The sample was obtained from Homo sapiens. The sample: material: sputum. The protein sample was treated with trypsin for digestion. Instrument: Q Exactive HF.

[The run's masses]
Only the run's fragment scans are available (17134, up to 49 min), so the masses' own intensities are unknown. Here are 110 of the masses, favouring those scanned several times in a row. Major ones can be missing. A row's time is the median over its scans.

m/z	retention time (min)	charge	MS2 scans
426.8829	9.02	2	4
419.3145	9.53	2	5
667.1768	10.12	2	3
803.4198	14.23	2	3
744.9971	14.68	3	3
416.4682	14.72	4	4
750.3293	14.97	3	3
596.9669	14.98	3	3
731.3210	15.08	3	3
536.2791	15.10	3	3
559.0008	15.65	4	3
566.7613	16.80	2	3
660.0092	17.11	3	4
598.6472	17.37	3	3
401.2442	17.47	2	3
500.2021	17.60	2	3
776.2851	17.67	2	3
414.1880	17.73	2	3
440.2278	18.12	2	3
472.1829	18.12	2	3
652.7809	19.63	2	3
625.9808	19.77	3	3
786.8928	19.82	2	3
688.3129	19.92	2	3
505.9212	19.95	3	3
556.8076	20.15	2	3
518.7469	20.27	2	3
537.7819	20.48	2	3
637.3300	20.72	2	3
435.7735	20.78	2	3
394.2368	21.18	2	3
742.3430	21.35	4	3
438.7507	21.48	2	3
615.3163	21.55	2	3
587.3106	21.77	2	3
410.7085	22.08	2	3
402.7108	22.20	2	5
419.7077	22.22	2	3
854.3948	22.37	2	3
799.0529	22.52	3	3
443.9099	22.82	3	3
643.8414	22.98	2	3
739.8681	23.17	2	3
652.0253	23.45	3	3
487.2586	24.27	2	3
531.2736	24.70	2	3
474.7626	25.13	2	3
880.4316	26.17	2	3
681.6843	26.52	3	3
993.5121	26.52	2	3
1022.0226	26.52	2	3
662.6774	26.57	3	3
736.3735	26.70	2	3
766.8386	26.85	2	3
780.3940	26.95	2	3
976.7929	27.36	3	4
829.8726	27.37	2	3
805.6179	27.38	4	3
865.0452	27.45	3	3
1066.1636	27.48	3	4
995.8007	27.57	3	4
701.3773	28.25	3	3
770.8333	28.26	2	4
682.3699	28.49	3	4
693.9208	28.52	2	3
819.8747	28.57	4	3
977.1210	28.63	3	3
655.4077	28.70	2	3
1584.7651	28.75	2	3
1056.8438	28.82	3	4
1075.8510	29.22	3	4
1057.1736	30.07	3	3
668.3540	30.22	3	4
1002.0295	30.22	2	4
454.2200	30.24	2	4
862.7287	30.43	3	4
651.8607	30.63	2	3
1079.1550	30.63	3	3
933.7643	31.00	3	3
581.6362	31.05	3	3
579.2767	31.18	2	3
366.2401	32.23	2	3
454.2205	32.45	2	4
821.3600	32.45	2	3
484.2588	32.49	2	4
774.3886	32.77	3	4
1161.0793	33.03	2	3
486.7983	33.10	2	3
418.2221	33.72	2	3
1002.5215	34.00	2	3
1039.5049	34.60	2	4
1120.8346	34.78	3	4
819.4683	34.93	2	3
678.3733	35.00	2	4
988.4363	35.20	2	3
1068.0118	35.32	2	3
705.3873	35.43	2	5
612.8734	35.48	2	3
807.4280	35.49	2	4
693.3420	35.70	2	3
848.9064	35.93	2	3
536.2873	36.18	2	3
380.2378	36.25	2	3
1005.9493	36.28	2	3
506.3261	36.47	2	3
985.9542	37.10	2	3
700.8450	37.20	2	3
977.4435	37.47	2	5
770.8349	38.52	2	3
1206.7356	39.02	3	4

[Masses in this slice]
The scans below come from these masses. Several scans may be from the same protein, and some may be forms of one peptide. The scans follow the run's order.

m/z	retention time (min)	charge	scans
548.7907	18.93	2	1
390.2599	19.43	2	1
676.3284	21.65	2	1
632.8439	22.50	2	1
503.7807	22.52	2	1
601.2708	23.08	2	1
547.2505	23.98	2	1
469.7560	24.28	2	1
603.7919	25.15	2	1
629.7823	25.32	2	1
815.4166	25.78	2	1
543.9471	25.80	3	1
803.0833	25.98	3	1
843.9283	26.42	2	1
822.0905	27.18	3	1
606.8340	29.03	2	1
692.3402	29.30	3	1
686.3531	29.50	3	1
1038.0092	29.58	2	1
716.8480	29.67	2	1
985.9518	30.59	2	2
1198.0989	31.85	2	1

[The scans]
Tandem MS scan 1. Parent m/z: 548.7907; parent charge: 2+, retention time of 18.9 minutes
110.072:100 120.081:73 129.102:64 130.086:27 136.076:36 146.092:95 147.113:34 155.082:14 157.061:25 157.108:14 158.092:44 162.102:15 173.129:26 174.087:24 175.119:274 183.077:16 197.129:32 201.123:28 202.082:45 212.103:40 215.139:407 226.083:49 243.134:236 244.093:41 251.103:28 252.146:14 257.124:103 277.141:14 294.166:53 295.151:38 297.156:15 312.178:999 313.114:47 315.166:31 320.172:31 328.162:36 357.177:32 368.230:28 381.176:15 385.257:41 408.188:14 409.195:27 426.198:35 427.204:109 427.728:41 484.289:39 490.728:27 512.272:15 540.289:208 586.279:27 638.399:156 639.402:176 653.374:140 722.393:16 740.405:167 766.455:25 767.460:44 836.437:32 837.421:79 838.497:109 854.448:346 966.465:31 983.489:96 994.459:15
Interpreted peaks:
175.12 y1 +R
312.18 y2 +H
427.20 y3 +D
540.29 y4 +L
653.37 y5 +L
740.41 y6 +S
854.45 y7 +N
427.73 y7^2
983.49 y8 +E
243.13 b2 +LE
357.18 b3 +N
157.11 y1-H2O
158.09 y1-NH3
294.17 y2-H2O
295.15 y2-NH3
409.20 y3-H2O
722.39 y6-H2O
836.44 y7-H2O
837.42 y7-NH3
966.47 y8-NH3
426.20 b4-H2O
215.14 a2
173.13 int(SL-CO)
174.09 int(NS-CO)
201.12 int(SL)
202.08 int(NS)
226.08 int(EN-H2O)
244.09 int(EN)
297.16 int(NSL-H2O)
315.17 int(NSL)
110.07 immonium H
Top hit: LENSLLDHR (almost certain)

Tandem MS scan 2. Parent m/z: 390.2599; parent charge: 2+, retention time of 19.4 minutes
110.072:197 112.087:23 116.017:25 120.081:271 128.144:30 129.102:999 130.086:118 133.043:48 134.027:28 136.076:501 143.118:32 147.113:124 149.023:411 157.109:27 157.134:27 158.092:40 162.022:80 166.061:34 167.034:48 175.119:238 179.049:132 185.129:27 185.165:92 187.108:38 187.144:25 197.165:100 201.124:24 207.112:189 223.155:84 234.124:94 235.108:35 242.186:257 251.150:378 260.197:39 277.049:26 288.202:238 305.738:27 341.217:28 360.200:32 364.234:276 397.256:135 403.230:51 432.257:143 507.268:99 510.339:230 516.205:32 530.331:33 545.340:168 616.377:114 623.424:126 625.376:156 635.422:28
Interpreted peaks:
187.11 y2 +AP
510.34 y5 +LPL
623.42 y6 +L
288.20 b5-H2O^2
112.09 immonium R-NH3
Top hit: RLLPLAP (about even)

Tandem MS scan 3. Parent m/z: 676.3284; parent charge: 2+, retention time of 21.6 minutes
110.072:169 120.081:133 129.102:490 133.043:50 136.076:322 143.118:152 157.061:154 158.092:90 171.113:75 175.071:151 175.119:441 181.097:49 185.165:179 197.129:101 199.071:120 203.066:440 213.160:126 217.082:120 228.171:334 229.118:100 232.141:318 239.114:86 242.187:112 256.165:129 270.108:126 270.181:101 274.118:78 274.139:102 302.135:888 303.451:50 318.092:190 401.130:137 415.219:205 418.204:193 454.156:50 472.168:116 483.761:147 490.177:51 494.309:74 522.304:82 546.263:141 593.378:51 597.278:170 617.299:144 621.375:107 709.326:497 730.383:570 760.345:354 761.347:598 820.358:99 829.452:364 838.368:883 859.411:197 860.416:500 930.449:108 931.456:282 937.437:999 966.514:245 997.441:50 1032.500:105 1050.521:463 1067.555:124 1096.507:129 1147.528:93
Interpreted peaks:
175.12 y1 +R
232.14 y2 +G
418.20 y4 +GE
546.26 y5 +Q
709.33 y6 +Y
838.37 y7 +E
937.44 y8 +V
1050.52 y9 +L
203.07 b2 +SD
302.14 b3 +V
415.22 b4 +L
158.09 y1-NH3
820.36 y7-H2O
175.07 a2
274.14 a3
185.17 int(VL-CO)
213.16 int(VL)
229.12 int(VE)
136.08 immonium Y
Top hit: SDVLVEYQGEGR (almost certain)

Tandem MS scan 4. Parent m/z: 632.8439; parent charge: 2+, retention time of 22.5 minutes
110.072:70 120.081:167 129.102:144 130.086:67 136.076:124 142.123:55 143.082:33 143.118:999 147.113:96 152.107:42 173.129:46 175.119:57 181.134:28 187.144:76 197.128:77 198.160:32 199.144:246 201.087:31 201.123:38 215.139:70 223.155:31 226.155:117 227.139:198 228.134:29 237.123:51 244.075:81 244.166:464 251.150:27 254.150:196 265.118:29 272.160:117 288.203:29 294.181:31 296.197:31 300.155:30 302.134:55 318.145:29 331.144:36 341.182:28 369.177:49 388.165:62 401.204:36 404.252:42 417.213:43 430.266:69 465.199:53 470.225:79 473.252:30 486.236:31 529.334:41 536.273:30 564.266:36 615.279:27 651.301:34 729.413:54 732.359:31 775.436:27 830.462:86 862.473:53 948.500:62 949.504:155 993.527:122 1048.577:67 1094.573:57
Interpreted peaks:
147.11 y1 +K
244.17 y2 +P
430.27 y4 +SV
529.33 y5 +V
729.41 y7 +AE
830.46 y8 +T
993.53 y9 +Y
1094.57 y10 +T
272.16 b2 +(cam)-LT
536.27 b4 +YT
129.10 y1-H2O
130.09 y1-NH3
226.16 y2-H2O
227.14 y2-NH3
254.15 b2-H2O
417.21 b3-H2O
143.12 a1
197.13 int(VP)
201.09 int(AE)
237.12 int(TY-CO)
265.12 int(TY)
300.16 int(AEV)
302.13 int(TAE)
401.20 int(TAEV)
465.20 int(YTAE)
136.08 immonium Y
Top hit: (cam)-LTYTAEVSVPK (highly likely)

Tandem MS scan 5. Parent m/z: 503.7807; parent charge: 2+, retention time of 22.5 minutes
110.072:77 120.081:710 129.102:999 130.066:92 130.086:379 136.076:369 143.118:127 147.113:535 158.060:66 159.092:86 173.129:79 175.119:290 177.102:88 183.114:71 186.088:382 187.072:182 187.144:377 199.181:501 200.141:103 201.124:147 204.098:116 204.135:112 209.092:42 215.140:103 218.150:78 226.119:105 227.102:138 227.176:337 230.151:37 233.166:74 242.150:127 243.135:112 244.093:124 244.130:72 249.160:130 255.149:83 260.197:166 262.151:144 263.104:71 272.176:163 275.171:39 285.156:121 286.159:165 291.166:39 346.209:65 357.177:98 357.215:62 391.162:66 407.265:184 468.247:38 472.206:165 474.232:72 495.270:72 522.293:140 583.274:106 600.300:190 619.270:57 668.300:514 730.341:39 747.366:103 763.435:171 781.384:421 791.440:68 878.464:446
Interpreted peaks:
147.11 y1 +K
260.20 y2 +L
407.27 y3 +F
522.29 y4 +D
763.44 y6 +IQ
244.13 b2 +DK
357.22 b3 +I
600.30 b5 +QD
747.37 b6 +F
129.10 y1-H2O
130.09 y1-NH3
226.12 b2-H2O
227.10 b2-NH3
468.25 b4-NH3
583.27 b5-NH3
730.34 b6-NH3
495.27 precursor-NH3^2
357.18 int(IQD)
391.16 int(QDF)
120.08 immonium F
Top hit: DKIQDFLK (about even); KDIQDFLK (less likely)

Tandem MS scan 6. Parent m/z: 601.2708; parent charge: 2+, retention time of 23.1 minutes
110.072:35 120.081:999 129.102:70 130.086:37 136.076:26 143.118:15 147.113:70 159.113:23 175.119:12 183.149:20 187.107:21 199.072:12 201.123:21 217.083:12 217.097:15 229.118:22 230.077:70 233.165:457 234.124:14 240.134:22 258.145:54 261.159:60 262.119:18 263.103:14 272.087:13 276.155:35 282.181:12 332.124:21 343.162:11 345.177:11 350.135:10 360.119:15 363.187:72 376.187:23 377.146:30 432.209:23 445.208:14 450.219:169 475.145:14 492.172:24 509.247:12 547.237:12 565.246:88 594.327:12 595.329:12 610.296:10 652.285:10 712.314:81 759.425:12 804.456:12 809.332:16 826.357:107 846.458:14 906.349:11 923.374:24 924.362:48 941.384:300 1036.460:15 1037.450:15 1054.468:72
Interpreted peaks:
147.11 y1 +K
276.16 y2 +E
363.19 y3 +S
450.22 y4 +S
565.25 y5 +D
712.31 y6 +F
826.36 y7 +N
941.38 y8 +D
1054.47 y9 +L
261.16 b2 +FL
376.19 b3 +D
129.10 y1-H2O
130.09 y1-NH3
258.15 y2-H2O
345.18 y3-H2O
432.21 y4-H2O
547.24 y5-H2O
809.33 y7-NH3
923.37 y8-H2O
924.36 y8-NH3
1036.46 y9-H2O
1037.45 y9-NH3
233.17 a2
199.07 int(SE-H2O)
201.12 int(LD-CO)
217.08 int(SE)
229.12 int(LD)
230.08 int(DN)
234.12 int(NF-CO)
262.12 int(NF)
263.10 int(FD)
332.12 int(FDS-H2O)
343.16 int(LDN)
350.14 int(FDS)
377.15 int(DNF)
492.17 int(DNFD)
120.08 immonium F
Top hit: FLDNFDSSEK (almost certain)

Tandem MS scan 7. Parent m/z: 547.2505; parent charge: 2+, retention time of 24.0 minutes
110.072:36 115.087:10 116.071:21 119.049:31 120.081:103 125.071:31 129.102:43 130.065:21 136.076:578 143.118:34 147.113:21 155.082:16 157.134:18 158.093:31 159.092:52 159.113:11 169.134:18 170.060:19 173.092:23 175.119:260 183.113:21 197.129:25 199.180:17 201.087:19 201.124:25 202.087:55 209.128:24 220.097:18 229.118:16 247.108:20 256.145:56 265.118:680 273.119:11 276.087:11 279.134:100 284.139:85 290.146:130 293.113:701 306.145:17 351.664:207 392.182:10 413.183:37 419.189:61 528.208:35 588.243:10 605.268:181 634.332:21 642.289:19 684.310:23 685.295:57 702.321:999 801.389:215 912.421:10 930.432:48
Interpreted peaks:
175.12 y1 +R
290.15 y2 +D
419.19 y3 +E
605.27 y4 +W
702.32 y5 +P
351.66 y5^2
801.39 y6 +V
930.43 y7 +E
293.11 b2 +YE
392.18 b3 +V
158.09 y1-NH3
273.12 y2-NH3
588.24 y4-NH3
684.31 y5-H2O
685.30 y5-NH3
912.42 y7-H2O
265.12 a2
169.13 int(VP-CO)
197.13 int(VP)
201.12 int(EV-CO)
229.12 int(EV)
256.15 int(PW-CO)
284.14 int(PW)
413.18 int(PWE)
528.21 int(PWED)
136.08 immonium Y
159.09 immonium W
Top hit: YEVPWEDR (almost certain)

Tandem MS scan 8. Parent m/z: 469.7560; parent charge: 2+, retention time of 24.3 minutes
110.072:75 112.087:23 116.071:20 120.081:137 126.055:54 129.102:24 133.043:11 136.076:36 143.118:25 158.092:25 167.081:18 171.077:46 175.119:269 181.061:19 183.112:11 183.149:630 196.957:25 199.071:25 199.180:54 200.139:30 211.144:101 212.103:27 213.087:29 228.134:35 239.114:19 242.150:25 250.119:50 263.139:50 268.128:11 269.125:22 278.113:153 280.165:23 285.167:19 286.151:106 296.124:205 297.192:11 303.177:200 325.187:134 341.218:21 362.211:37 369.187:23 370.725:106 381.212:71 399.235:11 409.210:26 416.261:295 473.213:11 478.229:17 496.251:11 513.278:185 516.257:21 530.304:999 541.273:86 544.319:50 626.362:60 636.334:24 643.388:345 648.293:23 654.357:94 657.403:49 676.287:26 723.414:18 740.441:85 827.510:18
Interpreted peaks:
175.12 y1 +R
303.18 y2 +Q
416.26 y3 +L
530.30 y4 +N
643.39 y5 +I
740.44 y6 +P
370.73 y6^2
199.07 b2 +(pyro)-QS
296.12 b3 +P
409.21 b4 +I
636.33 b6 +NL
158.09 y1-NH3
285.17 y2-H2O
286.15 y2-NH3
399.24 y3-NH3
513.28 y4-NH3
626.36 y5-NH3
723.41 y6-NH3
362.21 y6-NH3^2
181.06 b2-H2O
278.11 b3-H2O
171.08 a2
268.13 a3
381.21 a4
183.15 int(PI-CO)
200.14 int(IN-CO)
211.14 int(PI)
228.13 int(IN)
242.15 int(LQ)
325.19 int(PIN)
341.22 int(INL)
112.09 immonium R-NH3
Top hit: (pyro)-QSPINLQR (almost certain)

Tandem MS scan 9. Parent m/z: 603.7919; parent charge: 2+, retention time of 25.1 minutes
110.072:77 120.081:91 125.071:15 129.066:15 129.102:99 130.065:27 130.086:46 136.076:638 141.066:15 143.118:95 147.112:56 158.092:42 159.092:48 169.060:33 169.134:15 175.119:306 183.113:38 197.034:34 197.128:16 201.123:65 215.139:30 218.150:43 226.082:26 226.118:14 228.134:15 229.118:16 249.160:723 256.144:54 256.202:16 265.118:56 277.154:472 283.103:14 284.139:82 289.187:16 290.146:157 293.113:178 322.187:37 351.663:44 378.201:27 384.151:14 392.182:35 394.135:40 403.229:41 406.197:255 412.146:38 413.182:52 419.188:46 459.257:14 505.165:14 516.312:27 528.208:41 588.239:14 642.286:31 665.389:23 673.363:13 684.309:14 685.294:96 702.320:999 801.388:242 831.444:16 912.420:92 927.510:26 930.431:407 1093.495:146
Against scan 7, this peptide measures about 113.08 Da heavier. Recurring here: scan 7's y1, y2, y3, y5, y5^2, y6 and y7. Shifted by that mass: scan 7's b2 to 406.20 (b3 here).
Interpreted peaks:
175.12 y1 +R
290.15 y2 +D
419.19 y3 +E
702.32 y5 +PW
351.66 y5^2
801.39 y6 +V
930.43 y7 +E
1093.50 y8 +Y
277.15 b2 +IY
406.20 b3 +E
158.09 y1-NH3
588.24 y4-NH3
684.31 y5-H2O
685.29 y5-NH3
912.42 y7-H2O
249.16 a2
378.20 a3
169.13 int(VP-CO)
197.13 int(VP)
201.12 int(EV-CO)
229.12 int(EV)
256.14 int(PW-CO)
265.12 int(YE-CO)
284.14 int(PW)
293.11 int(YE)
392.18 int(YEV)
413.18 int(PWE)
528.21 int(PWED)
136.08 immonium Y
159.09 immonium W
Top hit: IYEVPWEDR (almost certain)

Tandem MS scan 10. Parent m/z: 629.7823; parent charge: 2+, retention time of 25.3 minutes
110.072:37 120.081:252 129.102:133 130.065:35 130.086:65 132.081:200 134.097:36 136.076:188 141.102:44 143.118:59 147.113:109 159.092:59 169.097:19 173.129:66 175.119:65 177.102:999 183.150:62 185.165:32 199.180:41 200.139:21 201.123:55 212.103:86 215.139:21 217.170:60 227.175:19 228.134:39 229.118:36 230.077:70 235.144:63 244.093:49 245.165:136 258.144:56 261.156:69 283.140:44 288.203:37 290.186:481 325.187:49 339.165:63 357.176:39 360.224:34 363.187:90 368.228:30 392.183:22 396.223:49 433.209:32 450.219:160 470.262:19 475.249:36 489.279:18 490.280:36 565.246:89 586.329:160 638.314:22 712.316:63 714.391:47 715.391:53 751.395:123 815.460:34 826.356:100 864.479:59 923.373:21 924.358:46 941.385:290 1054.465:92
Compared with scan 6, the neutral mass is about 57.02 Da heavier. Shared peaks include that scan's y1, y3, y4, y5, y6, y7, y8 and y9. Shifted by that mass: that scan's b3 to 433.21.
Interpreted peaks:
147.11 y1 +K
363.19 y3 +SE
450.22 y4 +S
565.25 y5 +D
712.32 y6 +F
826.36 y7 +N
941.39 y8 +D
1054.47 y9 +L
433.21 b3 +(cam)-FLD
129.10 y1-H2O
130.09 y1-NH3
258.14 y2-H2O
923.37 y8-H2O
924.36 y8-NH3
177.10 a1
290.19 a2
201.12 int(LD-CO)
229.12 int(LD)
230.08 int(DN)
120.08 immonium F
Top hit: (cam)-FLDNFDSSEK (highly likely)

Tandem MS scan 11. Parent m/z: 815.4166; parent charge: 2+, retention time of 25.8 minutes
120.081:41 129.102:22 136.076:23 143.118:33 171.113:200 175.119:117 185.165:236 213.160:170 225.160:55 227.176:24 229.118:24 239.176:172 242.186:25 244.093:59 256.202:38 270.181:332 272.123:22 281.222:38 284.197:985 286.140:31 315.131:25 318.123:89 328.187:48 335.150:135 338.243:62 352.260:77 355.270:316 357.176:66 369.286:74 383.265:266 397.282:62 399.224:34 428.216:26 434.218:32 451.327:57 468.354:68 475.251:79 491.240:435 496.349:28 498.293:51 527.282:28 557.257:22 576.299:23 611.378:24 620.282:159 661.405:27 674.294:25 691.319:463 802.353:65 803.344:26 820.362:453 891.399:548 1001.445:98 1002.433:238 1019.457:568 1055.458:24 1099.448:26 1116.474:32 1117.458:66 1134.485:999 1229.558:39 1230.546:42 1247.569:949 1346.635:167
Interpreted peaks:
175.12 y1 +R
335.15 y2 +C(cam)
434.22 y3 +V
491.24 y4 +G
620.28 y5 +E
691.32 y6 +A
820.36 y7 +E
891.40 y8 +A
1019.46 y9 +Q
1134.49 y10 +D
1247.57 y11 +L
1346.64 y12 +V
171.11 b2 +LG
284.20 b3 +L
383.27 b4 +V
496.35 b5 +L
611.38 b6 +D
318.12 y2-NH3
674.29 y6-NH3
802.35 y7-H2O
1001.45 y9-H2O
1002.43 y9-NH3
1116.47 y10-H2O
1117.46 y10-NH3
1229.56 y11-H2O
1230.55 y11-NH3
143.12 a2
256.20 a3
355.27 a4
468.35 a5
185.17 int(LV-CO)
213.16 int(LV)
229.12 int(LD)
244.09 int(DQ)
270.18 int(GLV)
272.12 int(AEA)
286.14 int(EGV)
315.13 int(DQA)
328.19 int(VLD)
357.18 int(LDQ)
428.22 int(LDQA)
Top hit: LGLVLDQAEAEGVC(cam)R (almost certain)

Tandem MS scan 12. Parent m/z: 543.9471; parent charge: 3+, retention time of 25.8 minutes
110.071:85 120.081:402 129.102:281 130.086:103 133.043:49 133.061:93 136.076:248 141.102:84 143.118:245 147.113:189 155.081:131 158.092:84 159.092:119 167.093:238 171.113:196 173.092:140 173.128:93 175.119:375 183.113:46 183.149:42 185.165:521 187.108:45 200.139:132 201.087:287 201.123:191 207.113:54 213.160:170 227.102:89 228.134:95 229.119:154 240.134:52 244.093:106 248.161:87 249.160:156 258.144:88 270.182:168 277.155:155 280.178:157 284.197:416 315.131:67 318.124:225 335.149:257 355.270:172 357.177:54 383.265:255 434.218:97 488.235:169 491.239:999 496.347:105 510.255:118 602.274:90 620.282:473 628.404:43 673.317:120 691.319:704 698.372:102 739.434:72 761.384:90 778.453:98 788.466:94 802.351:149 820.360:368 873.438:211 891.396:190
Same neutral mass as scan 11, at another charge and at about the same time. The peaks in common include scan 11's y1, y2, y3, y4, y5, y6, y7 and y8.
Interpreted peaks:
175.12 y1 +R
335.15 y2 +C(cam)
434.22 y3 +V
491.24 y4 +G
620.28 y5 +E
691.32 y6 +A
820.36 y7 +E
891.40 y8 +A
171.11 b2 +LG
284.20 b3 +L
383.27 b4 +V
496.35 b5 +L
739.43 b7 +DQ
158.09 y1-NH3
318.12 y2-NH3
602.27 y5-H2O
802.35 y7-H2O
143.12 a2
355.27 a4
173.09 int(AE-CO)
185.17 int(LV-CO)
201.09 int(AE)
201.12 int(LD-CO)
213.16 int(LV)
229.12 int(LD)
244.09 int(DQ)
270.18 int(GLV)
315.13 int(DQA)
357.18 int(LDQ)
133.04 immonium C(cam)
Top hit: LGLVLDQAEAEGVC(cam)R (almost certain)

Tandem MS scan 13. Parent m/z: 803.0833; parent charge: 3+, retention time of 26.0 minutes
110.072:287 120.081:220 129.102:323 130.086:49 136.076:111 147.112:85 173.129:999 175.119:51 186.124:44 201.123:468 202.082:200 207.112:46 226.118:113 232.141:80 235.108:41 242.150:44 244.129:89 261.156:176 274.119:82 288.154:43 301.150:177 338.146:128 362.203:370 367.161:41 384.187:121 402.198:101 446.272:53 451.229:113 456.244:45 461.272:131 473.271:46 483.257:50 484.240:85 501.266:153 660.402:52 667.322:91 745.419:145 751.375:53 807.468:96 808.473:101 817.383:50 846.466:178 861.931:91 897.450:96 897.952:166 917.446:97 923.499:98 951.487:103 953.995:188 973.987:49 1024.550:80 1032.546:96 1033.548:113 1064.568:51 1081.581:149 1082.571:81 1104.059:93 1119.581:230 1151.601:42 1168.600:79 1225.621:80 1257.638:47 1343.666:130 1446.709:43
Interpreted peaks:
147.11 y1 +K
261.16 y2 +N
362.20 y3 +T
461.27 y4 +V
745.42 y7 +GNL
846.47 y8 +T
1032.55 y9 +W
1119.58 y10 +S
1343.67 y12 +SH
861.93 y15^2 +HEI
897.45 y16^2 +A
954.00 y17^2 +I
1104.06 y20^2 +SNV
201.12 b2 +SL
288.15 b3 +S
402.20 b4 +N
501.27 b5 +V
951.49 b9
1064.57 b10 +I
1151.60 b11 +S
917.45 b17^2
973.99 b18^2 +L
129.10 y1-H2O
130.09 y1-NH3
244.13 y2-NH3
384.19 b4-H2O
483.26 b5-H2O
484.24 b5-NH3
173.13 a2
473.27 a5
923.50 a9
202.08 int(SN)
274.12 int(SW)
301.15 int(SNV)
338.15 int(AHE)
451.23 int(IAHE)
110.07 immonium H
897.95 y16^2 13C
1033.55 y9 13C
Top hit: SLSNVIAHEISHSWTGNLVTNK (almost certain)

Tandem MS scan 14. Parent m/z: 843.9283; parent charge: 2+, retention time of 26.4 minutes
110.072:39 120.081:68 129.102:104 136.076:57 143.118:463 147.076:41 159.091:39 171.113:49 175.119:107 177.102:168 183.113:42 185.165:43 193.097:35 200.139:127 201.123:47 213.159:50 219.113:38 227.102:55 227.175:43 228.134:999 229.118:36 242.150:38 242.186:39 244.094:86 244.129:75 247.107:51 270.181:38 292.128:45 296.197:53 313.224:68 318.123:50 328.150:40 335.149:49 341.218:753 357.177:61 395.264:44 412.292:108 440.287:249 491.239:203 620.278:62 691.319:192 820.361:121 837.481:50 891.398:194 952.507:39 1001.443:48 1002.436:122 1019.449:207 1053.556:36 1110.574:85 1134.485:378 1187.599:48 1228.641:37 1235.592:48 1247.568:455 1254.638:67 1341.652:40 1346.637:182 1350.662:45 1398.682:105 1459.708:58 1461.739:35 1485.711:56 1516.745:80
Relative to scan 12, the neutral mass is about 57.02 Da heavier. Recurring here: that scan's y1, y2, y4, y5, y6, y7 and y8. Moved by the same mass: scan 12's b2 to 228.13, b3 to 341.22, b4 to 440.29.
Interpreted peaks:
175.12 y1 +R
335.15 y2 +C(cam)
491.24 y4 +GV
620.28 y5 +E
691.32 y6 +A
820.36 y7 +E
891.40 y8 +A
1019.45 y9 +Q
1134.49 y10 +D
1247.57 y11 +L
1346.64 y12 +V
1459.71 y13 +L
1516.75 y14 +G
171.11 b1 +(cam)-L
228.13 b2 +G
341.22 b3 +L
440.29 b4 +V
318.12 y2-NH3
1001.44 y9-H2O
1002.44 y9-NH3
143.12 a1
200.14 a2
313.22 a3
412.29 a4
185.17 int(LV-CO)
201.12 int(LD-CO)
213.16 int(LV)
229.12 int(LD)
244.09 int(DQ)
270.18 int(GLV)
357.18 int(LDQ)
Top hit: (cam)-LGLVLDQAEAEGVC(cam)R (highly likely)

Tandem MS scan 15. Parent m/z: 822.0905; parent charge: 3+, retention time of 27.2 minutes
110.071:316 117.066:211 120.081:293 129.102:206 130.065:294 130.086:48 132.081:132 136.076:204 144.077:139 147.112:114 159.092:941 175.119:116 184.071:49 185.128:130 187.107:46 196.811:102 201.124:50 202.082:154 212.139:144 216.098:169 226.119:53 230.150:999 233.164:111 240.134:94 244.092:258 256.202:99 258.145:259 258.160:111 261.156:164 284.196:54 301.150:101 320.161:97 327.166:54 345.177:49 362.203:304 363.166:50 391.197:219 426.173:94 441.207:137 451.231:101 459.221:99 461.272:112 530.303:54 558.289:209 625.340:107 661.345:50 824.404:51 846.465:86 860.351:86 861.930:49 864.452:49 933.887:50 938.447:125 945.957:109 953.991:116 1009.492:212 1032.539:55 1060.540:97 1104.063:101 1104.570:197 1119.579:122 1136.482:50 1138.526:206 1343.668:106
Compared with scan 13, the neutral mass is about 57.02 Da heavier. The peaks in common include scan 13's y4, y8, y9, y10, y12, y15^2, y17^2 and y20^2. Moved by the same mass, divided by the ion's charge: scan 13's b2 to 258.15, b3 to 345.18, b4 to 459.22, b5 to 558.29, b17^2 to 945.96.
Interpreted peaks:
147.11 y1 +K
261.16 y2 +N
362.20 y3 +T
461.27 y4 +V
846.47 y8
1032.54 y9 +W
1119.58 y10 +S
1343.67 y12 +SH
861.93 y15^2 +HEI
953.99 y17^2 +IA
1060.54 y19^2 +NV
1104.06 y20^2 +S
258.15 b2 +(cam)-SL
345.18 b3 +S
459.22 b4 +N
558.29 b5 +V
945.96 b17^2
129.10 y1-H2O
130.09 y1-NH3
240.13 b2-H2O
327.17 b3-H2O
441.21 b4-H2O
1104.57 b10-NH3
117.07 a1
230.15 a2
184.07 int(SN-H2O)
185.13 int(IA)
201.12 int(LS)
202.08 int(SN)
216.10 int(TN)
284.20 int(VIA)
301.15 int(SNV)
451.23 int(IAHE)
110.07 immonium H
159.09 immonium W
Top hit: (cam)-SLSNVIAHEISHSWTGNLVTNK (more likely than not)

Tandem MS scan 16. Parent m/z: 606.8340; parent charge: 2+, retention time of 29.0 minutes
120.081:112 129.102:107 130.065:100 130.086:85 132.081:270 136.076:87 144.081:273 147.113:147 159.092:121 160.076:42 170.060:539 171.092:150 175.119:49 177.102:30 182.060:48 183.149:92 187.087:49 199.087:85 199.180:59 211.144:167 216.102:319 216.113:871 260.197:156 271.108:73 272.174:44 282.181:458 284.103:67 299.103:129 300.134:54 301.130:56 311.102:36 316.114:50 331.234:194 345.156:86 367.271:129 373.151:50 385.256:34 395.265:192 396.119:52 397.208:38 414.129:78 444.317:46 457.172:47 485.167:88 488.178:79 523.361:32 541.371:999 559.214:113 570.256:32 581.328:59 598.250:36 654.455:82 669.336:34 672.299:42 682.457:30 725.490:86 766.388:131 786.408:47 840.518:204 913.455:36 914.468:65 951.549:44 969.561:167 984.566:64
Interpreted peaks:
147.11 y1 +K
260.20 y2 +L
331.23 y3 +A
444.32 y4 +L
541.37 y5 +P
654.46 y6 +I
725.49 y7 +A
840.52 y8 +D
969.56 y9 +E
373.15 b2 +(cam)-WE
488.18 b3 +D
559.21 b4 +A
672.30 b5 +I
129.10 y1-H2O
130.09 y1-NH3
951.55 y9-H2O
216.11 a1
345.16 a2
183.15 int(IP-CO)
211.14 int(IP)
282.18 int(AIP)
316.11 int(EDA)
395.27 int(AIPL)
397.21 int(DAIP)
159.09 immonium W
Top hit: (cam)-WEDAIPLALK (highly likely)

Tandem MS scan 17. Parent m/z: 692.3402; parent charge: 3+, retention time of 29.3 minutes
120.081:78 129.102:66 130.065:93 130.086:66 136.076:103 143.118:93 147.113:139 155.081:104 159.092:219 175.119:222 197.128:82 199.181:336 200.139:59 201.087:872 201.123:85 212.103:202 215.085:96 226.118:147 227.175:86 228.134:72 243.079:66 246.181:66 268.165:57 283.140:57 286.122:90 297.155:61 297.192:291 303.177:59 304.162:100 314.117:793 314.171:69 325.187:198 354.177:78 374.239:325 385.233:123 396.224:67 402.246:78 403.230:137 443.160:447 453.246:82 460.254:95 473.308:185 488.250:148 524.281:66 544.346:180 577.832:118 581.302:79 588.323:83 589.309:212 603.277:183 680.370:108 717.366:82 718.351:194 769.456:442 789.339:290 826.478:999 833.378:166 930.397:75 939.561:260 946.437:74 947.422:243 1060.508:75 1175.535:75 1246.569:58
Interpreted peaks:
175.12 y1 +R
304.16 y2 +Q(deam)
403.23 y3 +V
589.31 y4 +W
718.35 y5 +E
833.38 y6 +D
947.42 y7 +N
1060.51 y8 +L
1175.54 y9 +D
1246.57 y10 +A
227.18 b2 +II
930.40 y7-NH3
199.18 a2
212.10 int(PGG)
228.13 int(GGI)
268.17 int(IPG)
325.19 int(IPGG)
488.25 int(PGGIY)
603.28 int(PGGIYD)
136.08 immonium Y
159.09 immonium W
Top hit: IIPGGIYDADLNDEWVQ(deam)R (highly likely)

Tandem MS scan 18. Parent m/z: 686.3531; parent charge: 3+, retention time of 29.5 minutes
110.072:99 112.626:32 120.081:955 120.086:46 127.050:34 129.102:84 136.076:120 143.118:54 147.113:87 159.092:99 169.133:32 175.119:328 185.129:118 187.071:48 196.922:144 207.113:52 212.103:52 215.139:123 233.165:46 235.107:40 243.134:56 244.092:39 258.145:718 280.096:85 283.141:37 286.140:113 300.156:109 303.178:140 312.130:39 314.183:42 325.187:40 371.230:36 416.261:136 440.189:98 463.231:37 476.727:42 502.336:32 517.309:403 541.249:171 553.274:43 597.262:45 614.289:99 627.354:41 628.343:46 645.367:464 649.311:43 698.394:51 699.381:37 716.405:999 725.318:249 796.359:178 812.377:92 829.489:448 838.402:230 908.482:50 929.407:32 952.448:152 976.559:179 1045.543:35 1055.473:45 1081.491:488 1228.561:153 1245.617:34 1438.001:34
Interpreted peaks:
175.12 y1 +R
303.18 y2 +Q
416.26 y3 +L
517.31 y4 +T
645.37 y5 +Q
716.41 y6 +A
829.49 y7 +L
976.56 y8 +F
286.14 b2 +(cam)-DL
597.26 b5 +SSH
725.32 b6 +Q
838.40 b7 +L
952.45 b8 +N
476.73 b8^2
1081.49 b9 +E
541.25 b9^2
1228.56 b10 +F
627.35 y5-H2O
628.34 y5-NH3
314.18 y5-H2O^2
698.39 y6-H2O
699.38 y6-NH3
258.15 a2
185.13 int(LA)
215.14 int(TL)
244.09 int(NE)
312.13 int(SSH)
440.19 int(SSHQ)
110.07 immonium H
120.08 immonium F
Top hit: (cam)-DLSSHQLNEFLAQTLQR (about even); D(cam)LSSHQLNEFLAQTLQR (less likely)

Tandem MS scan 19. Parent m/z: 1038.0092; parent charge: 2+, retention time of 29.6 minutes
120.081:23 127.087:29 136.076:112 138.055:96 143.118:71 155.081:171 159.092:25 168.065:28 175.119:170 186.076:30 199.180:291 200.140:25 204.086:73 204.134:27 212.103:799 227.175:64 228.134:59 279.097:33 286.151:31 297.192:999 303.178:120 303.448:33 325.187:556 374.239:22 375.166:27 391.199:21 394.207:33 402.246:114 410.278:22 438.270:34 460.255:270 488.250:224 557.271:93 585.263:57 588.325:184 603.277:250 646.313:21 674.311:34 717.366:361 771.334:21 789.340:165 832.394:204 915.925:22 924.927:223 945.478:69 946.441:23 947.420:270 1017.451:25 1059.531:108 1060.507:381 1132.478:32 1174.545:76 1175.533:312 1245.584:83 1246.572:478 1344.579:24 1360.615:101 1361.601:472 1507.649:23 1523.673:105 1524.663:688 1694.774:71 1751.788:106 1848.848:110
Same neutral mass as scan 17, in a different charge state and at about the same time. A modification may sit on another residue here, which would move the fragments between the two sites. The peaks in common include scan 17's b2, y1, y7, y8, y9 and y10.
Interpreted peaks:
175.12 y1 +R
303.18 y2 +Q
402.25 y3 +V
588.33 y4 +W
717.37 y5 +E
832.39 y6 +D
947.42 y7 +N(deam)
1060.51 y8 +L
1175.53 y9 +D
1246.57 y10 +A
1361.60 y11 +D
1524.66 y12 +Y
1694.77 y14 +GI
1751.79 y15 +G
1848.85 y16 +P
924.93 y16^2
227.18 b2 +II
438.27 b5 +PGG
286.15 y2-NH3
1344.58 y11-NH3
1507.65 y12-NH3
915.93 y16-H2O^2
199.18 a2
410.28 a5
127.09 int(PG-CO)
155.08 int(PG)
200.14 int(VQ-CO)
212.10 int(PGG)
228.13 int(VQ)
279.10 int(YD)
325.19 int(IPGG)
391.20 int(GGIY)
488.25 int(PGGIY)
603.28 int(PGGIYD)
136.08 immonium Y
159.09 immonium W
Top hit: IIPGGIYDADLN(deam)DEWVQR (almost certain)

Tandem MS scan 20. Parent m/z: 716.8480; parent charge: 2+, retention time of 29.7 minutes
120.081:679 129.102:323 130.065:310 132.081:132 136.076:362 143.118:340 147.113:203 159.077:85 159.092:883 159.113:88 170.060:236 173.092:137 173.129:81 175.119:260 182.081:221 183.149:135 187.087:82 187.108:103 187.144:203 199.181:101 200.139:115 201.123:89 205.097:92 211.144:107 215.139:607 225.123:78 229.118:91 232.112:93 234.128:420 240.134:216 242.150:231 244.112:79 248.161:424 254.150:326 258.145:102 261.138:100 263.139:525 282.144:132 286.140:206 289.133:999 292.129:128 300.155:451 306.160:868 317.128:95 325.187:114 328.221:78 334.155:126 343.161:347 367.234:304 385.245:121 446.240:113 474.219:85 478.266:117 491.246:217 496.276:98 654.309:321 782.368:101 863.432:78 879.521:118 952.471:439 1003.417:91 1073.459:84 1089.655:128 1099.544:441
Interpreted peaks:
147.11 y1 +K
248.16 y2 +T
491.25 y4 +QD
654.31 y5 +Y
782.37 y6 +Q
952.47 y8 +GL
1099.54 y9 +F
334.16 b2 +WF
129.10 y1-H2O
474.22 y4-NH3
306.16 a2
446.24 int(FGLQ)
120.08 immonium F
136.08 immonium Y
159.09 immonium W
Top hit: WFFGLQYQDTK (almost certain)

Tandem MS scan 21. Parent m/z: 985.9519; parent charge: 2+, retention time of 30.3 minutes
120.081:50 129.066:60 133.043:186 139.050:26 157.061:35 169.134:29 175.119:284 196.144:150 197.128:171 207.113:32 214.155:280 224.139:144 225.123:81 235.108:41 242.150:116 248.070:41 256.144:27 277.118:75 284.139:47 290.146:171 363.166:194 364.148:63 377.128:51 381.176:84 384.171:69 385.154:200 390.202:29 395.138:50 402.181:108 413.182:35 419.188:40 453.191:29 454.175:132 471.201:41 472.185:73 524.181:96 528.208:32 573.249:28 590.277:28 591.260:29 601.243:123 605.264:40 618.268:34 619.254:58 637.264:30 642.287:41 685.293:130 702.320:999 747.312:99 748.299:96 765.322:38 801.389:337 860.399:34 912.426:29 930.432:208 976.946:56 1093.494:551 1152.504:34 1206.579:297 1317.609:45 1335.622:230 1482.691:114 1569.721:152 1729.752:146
Compared with scan 9, this peptide measures about 764.32 Da heavier. Recurring here: that scan's y1, y2, y3, y5, y6, y7 and y8.
Interpreted peaks:
175.12 y1 +R
290.15 y2 +D
419.19 y3 +E
605.26 y4 +W
702.32 y5 +P
801.39 y6 +V
930.43 y7 +E
1093.49 y8 +Y
1206.58 y9 +I
1335.62 y10 +E
1482.69 y11 +F
1569.72 y12 +S
1729.75 y13 +C(cam)
242.15 b2 +QL
402.18 b3 +C(cam)
765.32 b6 +SFE
685.29 y5-NH3
912.43 y7-H2O
1317.61 y10-H2O
224.14 b2-H2O
225.12 b2-NH3
384.17 b3-H2O
385.15 b3-NH3
471.20 b4-H2O
472.19 b4-NH3
618.27 b5-H2O
619.25 b5-NH3
747.31 b6-H2O
748.30 b6-NH3
860.40 b7-H2O
1152.50 b9-H2O
214.16 a2
976.95 precursor-H2O^2
169.13 int(VP-CO)
197.13 int(VP)
207.11 int(SF-CO)
235.11 int(SF)
248.07 int(C(cam)S)
256.14 int(PW-CO)
277.12 int(FE)
284.14 int(PW)
364.15 int(SFE)
377.13 int(C(cam)SF-H2O)
390.20 int(FEI)
395.14 int(C(cam)SF)
413.18 int(PWE)
524.18 int(C(cam)SFE)
528.21 int(PWED)
120.08 immonium F
133.04 immonium C(cam)
Top hit: QLC(cam)SFEIYEVPWEDR (almost certain)

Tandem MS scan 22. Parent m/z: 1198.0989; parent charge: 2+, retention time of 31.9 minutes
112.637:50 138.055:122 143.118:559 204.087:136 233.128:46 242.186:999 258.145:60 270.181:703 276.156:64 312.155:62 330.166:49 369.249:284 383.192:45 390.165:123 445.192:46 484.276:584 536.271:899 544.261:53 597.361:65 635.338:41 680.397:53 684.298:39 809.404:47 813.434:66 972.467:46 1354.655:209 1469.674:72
Interpreted peaks:
276.16 y2 +EK
536.27 y4 +PY
635.34 y5 +V
809.40 y7 +SS
972.47 y8 +Y
1354.66 y12
1469.67 y13 +D
270.18 b2 +(cam)-LV
369.25 b3 +V
484.28 b4 +D
597.36 b5 +L
813.43 b7 +TD
258.15 y2-H2O
680.40 b6-H2O
143.12 a1
242.19 a2
312.16 int(PDV)
330.17 int(DLT)
383.19 int(PDVA)
390.17 int(PYE)
445.19 int(DLTD)
Top hit: (cam)-LVVDLTDIDPDVAYSSVPYEK (more likely than not)

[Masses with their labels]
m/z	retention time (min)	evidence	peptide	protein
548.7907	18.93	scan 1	LENSLLDHR	CA6
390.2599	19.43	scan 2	RLLPLAP (only a guess)	GNS, if the peptide is right
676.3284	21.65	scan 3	SDVLVEYQGEGR	GNS
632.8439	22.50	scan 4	(cam)-LTYTAEVSVPK	LTA4H
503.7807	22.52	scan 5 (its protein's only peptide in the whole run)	DKIQDFLK (uncertain)	PRIM2, if the peptide is right (rests on one peptide)
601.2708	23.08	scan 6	FLDNFDSSEK	CAPS
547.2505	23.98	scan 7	YEVPWEDR	CST4 (or a close relative)
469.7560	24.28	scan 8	(pyro)-QSPINLQR	CA6
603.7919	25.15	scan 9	IYEVPWEDR	CST4 (or a close relative)
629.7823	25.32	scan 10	(cam)-FLDNFDSSEK	CAPS
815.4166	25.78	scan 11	LGLVLDQAEAEGVC(cam)R	CAPS
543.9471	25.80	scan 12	LGLVLDQAEAEGVC(cam)R	CAPS
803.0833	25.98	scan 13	SLSNVIAHEISHSWTGNLVTNK	LTA4H
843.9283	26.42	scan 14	(cam)-LGLVLDQAEAEGVC(cam)R	CAPS
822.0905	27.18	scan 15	(cam)-SLSNVIAHEISHSWTGNLVTNK (uncertain)	LTA4H, if the peptide is right
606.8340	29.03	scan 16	(cam)-WEDAIPLALK	LTA4H
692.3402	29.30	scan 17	IIPGGIYDADLNDEWVQ(deam)R	CST4
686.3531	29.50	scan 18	(cam)-DLSSHQLNEFLAQTLQR (uncertain)	LTA4H, if the peptide is right
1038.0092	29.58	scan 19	IIPGGIYDADLN(deam)DEWVQR	CST4
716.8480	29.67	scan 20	WFFGLQYQDTK	MSN
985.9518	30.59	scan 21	QLC(cam)SFEIYEVPWEDR	CST4
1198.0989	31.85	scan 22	(cam)-LVVDLTDIDPDVAYSSVPYEK (uncertain)	LTA4H, if the peptide is right

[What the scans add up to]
- Scans 1 and 8: 2 peptides of Carbonic anhydrase 6 (CA6, P23280). These scans cover residues 47-54 and 247-255 of its 308 residues.
- Scans 4, 13 and 16: 3 peptides of Leukotriene A-4 hydrolase (LTA4H, P09960). These scans cover residues 155-165, 289-310 and 548-557 of its 611 residues. Scans 15, 18 and 22 may belong here too.
- Scans 6, 10, 11, 12 and 14: 2 peptides of Calcyphosin (CAPS, Q13938). These scans cover residues 139-153 and 230-239 of its 275 residues.
- Scans 7, 9, 17, 19 and 21: 4 peptides of Cystatin-S (CST4, P01036). These scans cover residues 29-46 and 116-130 of its 141 residues. 2 of the peptides could also come from a close relative.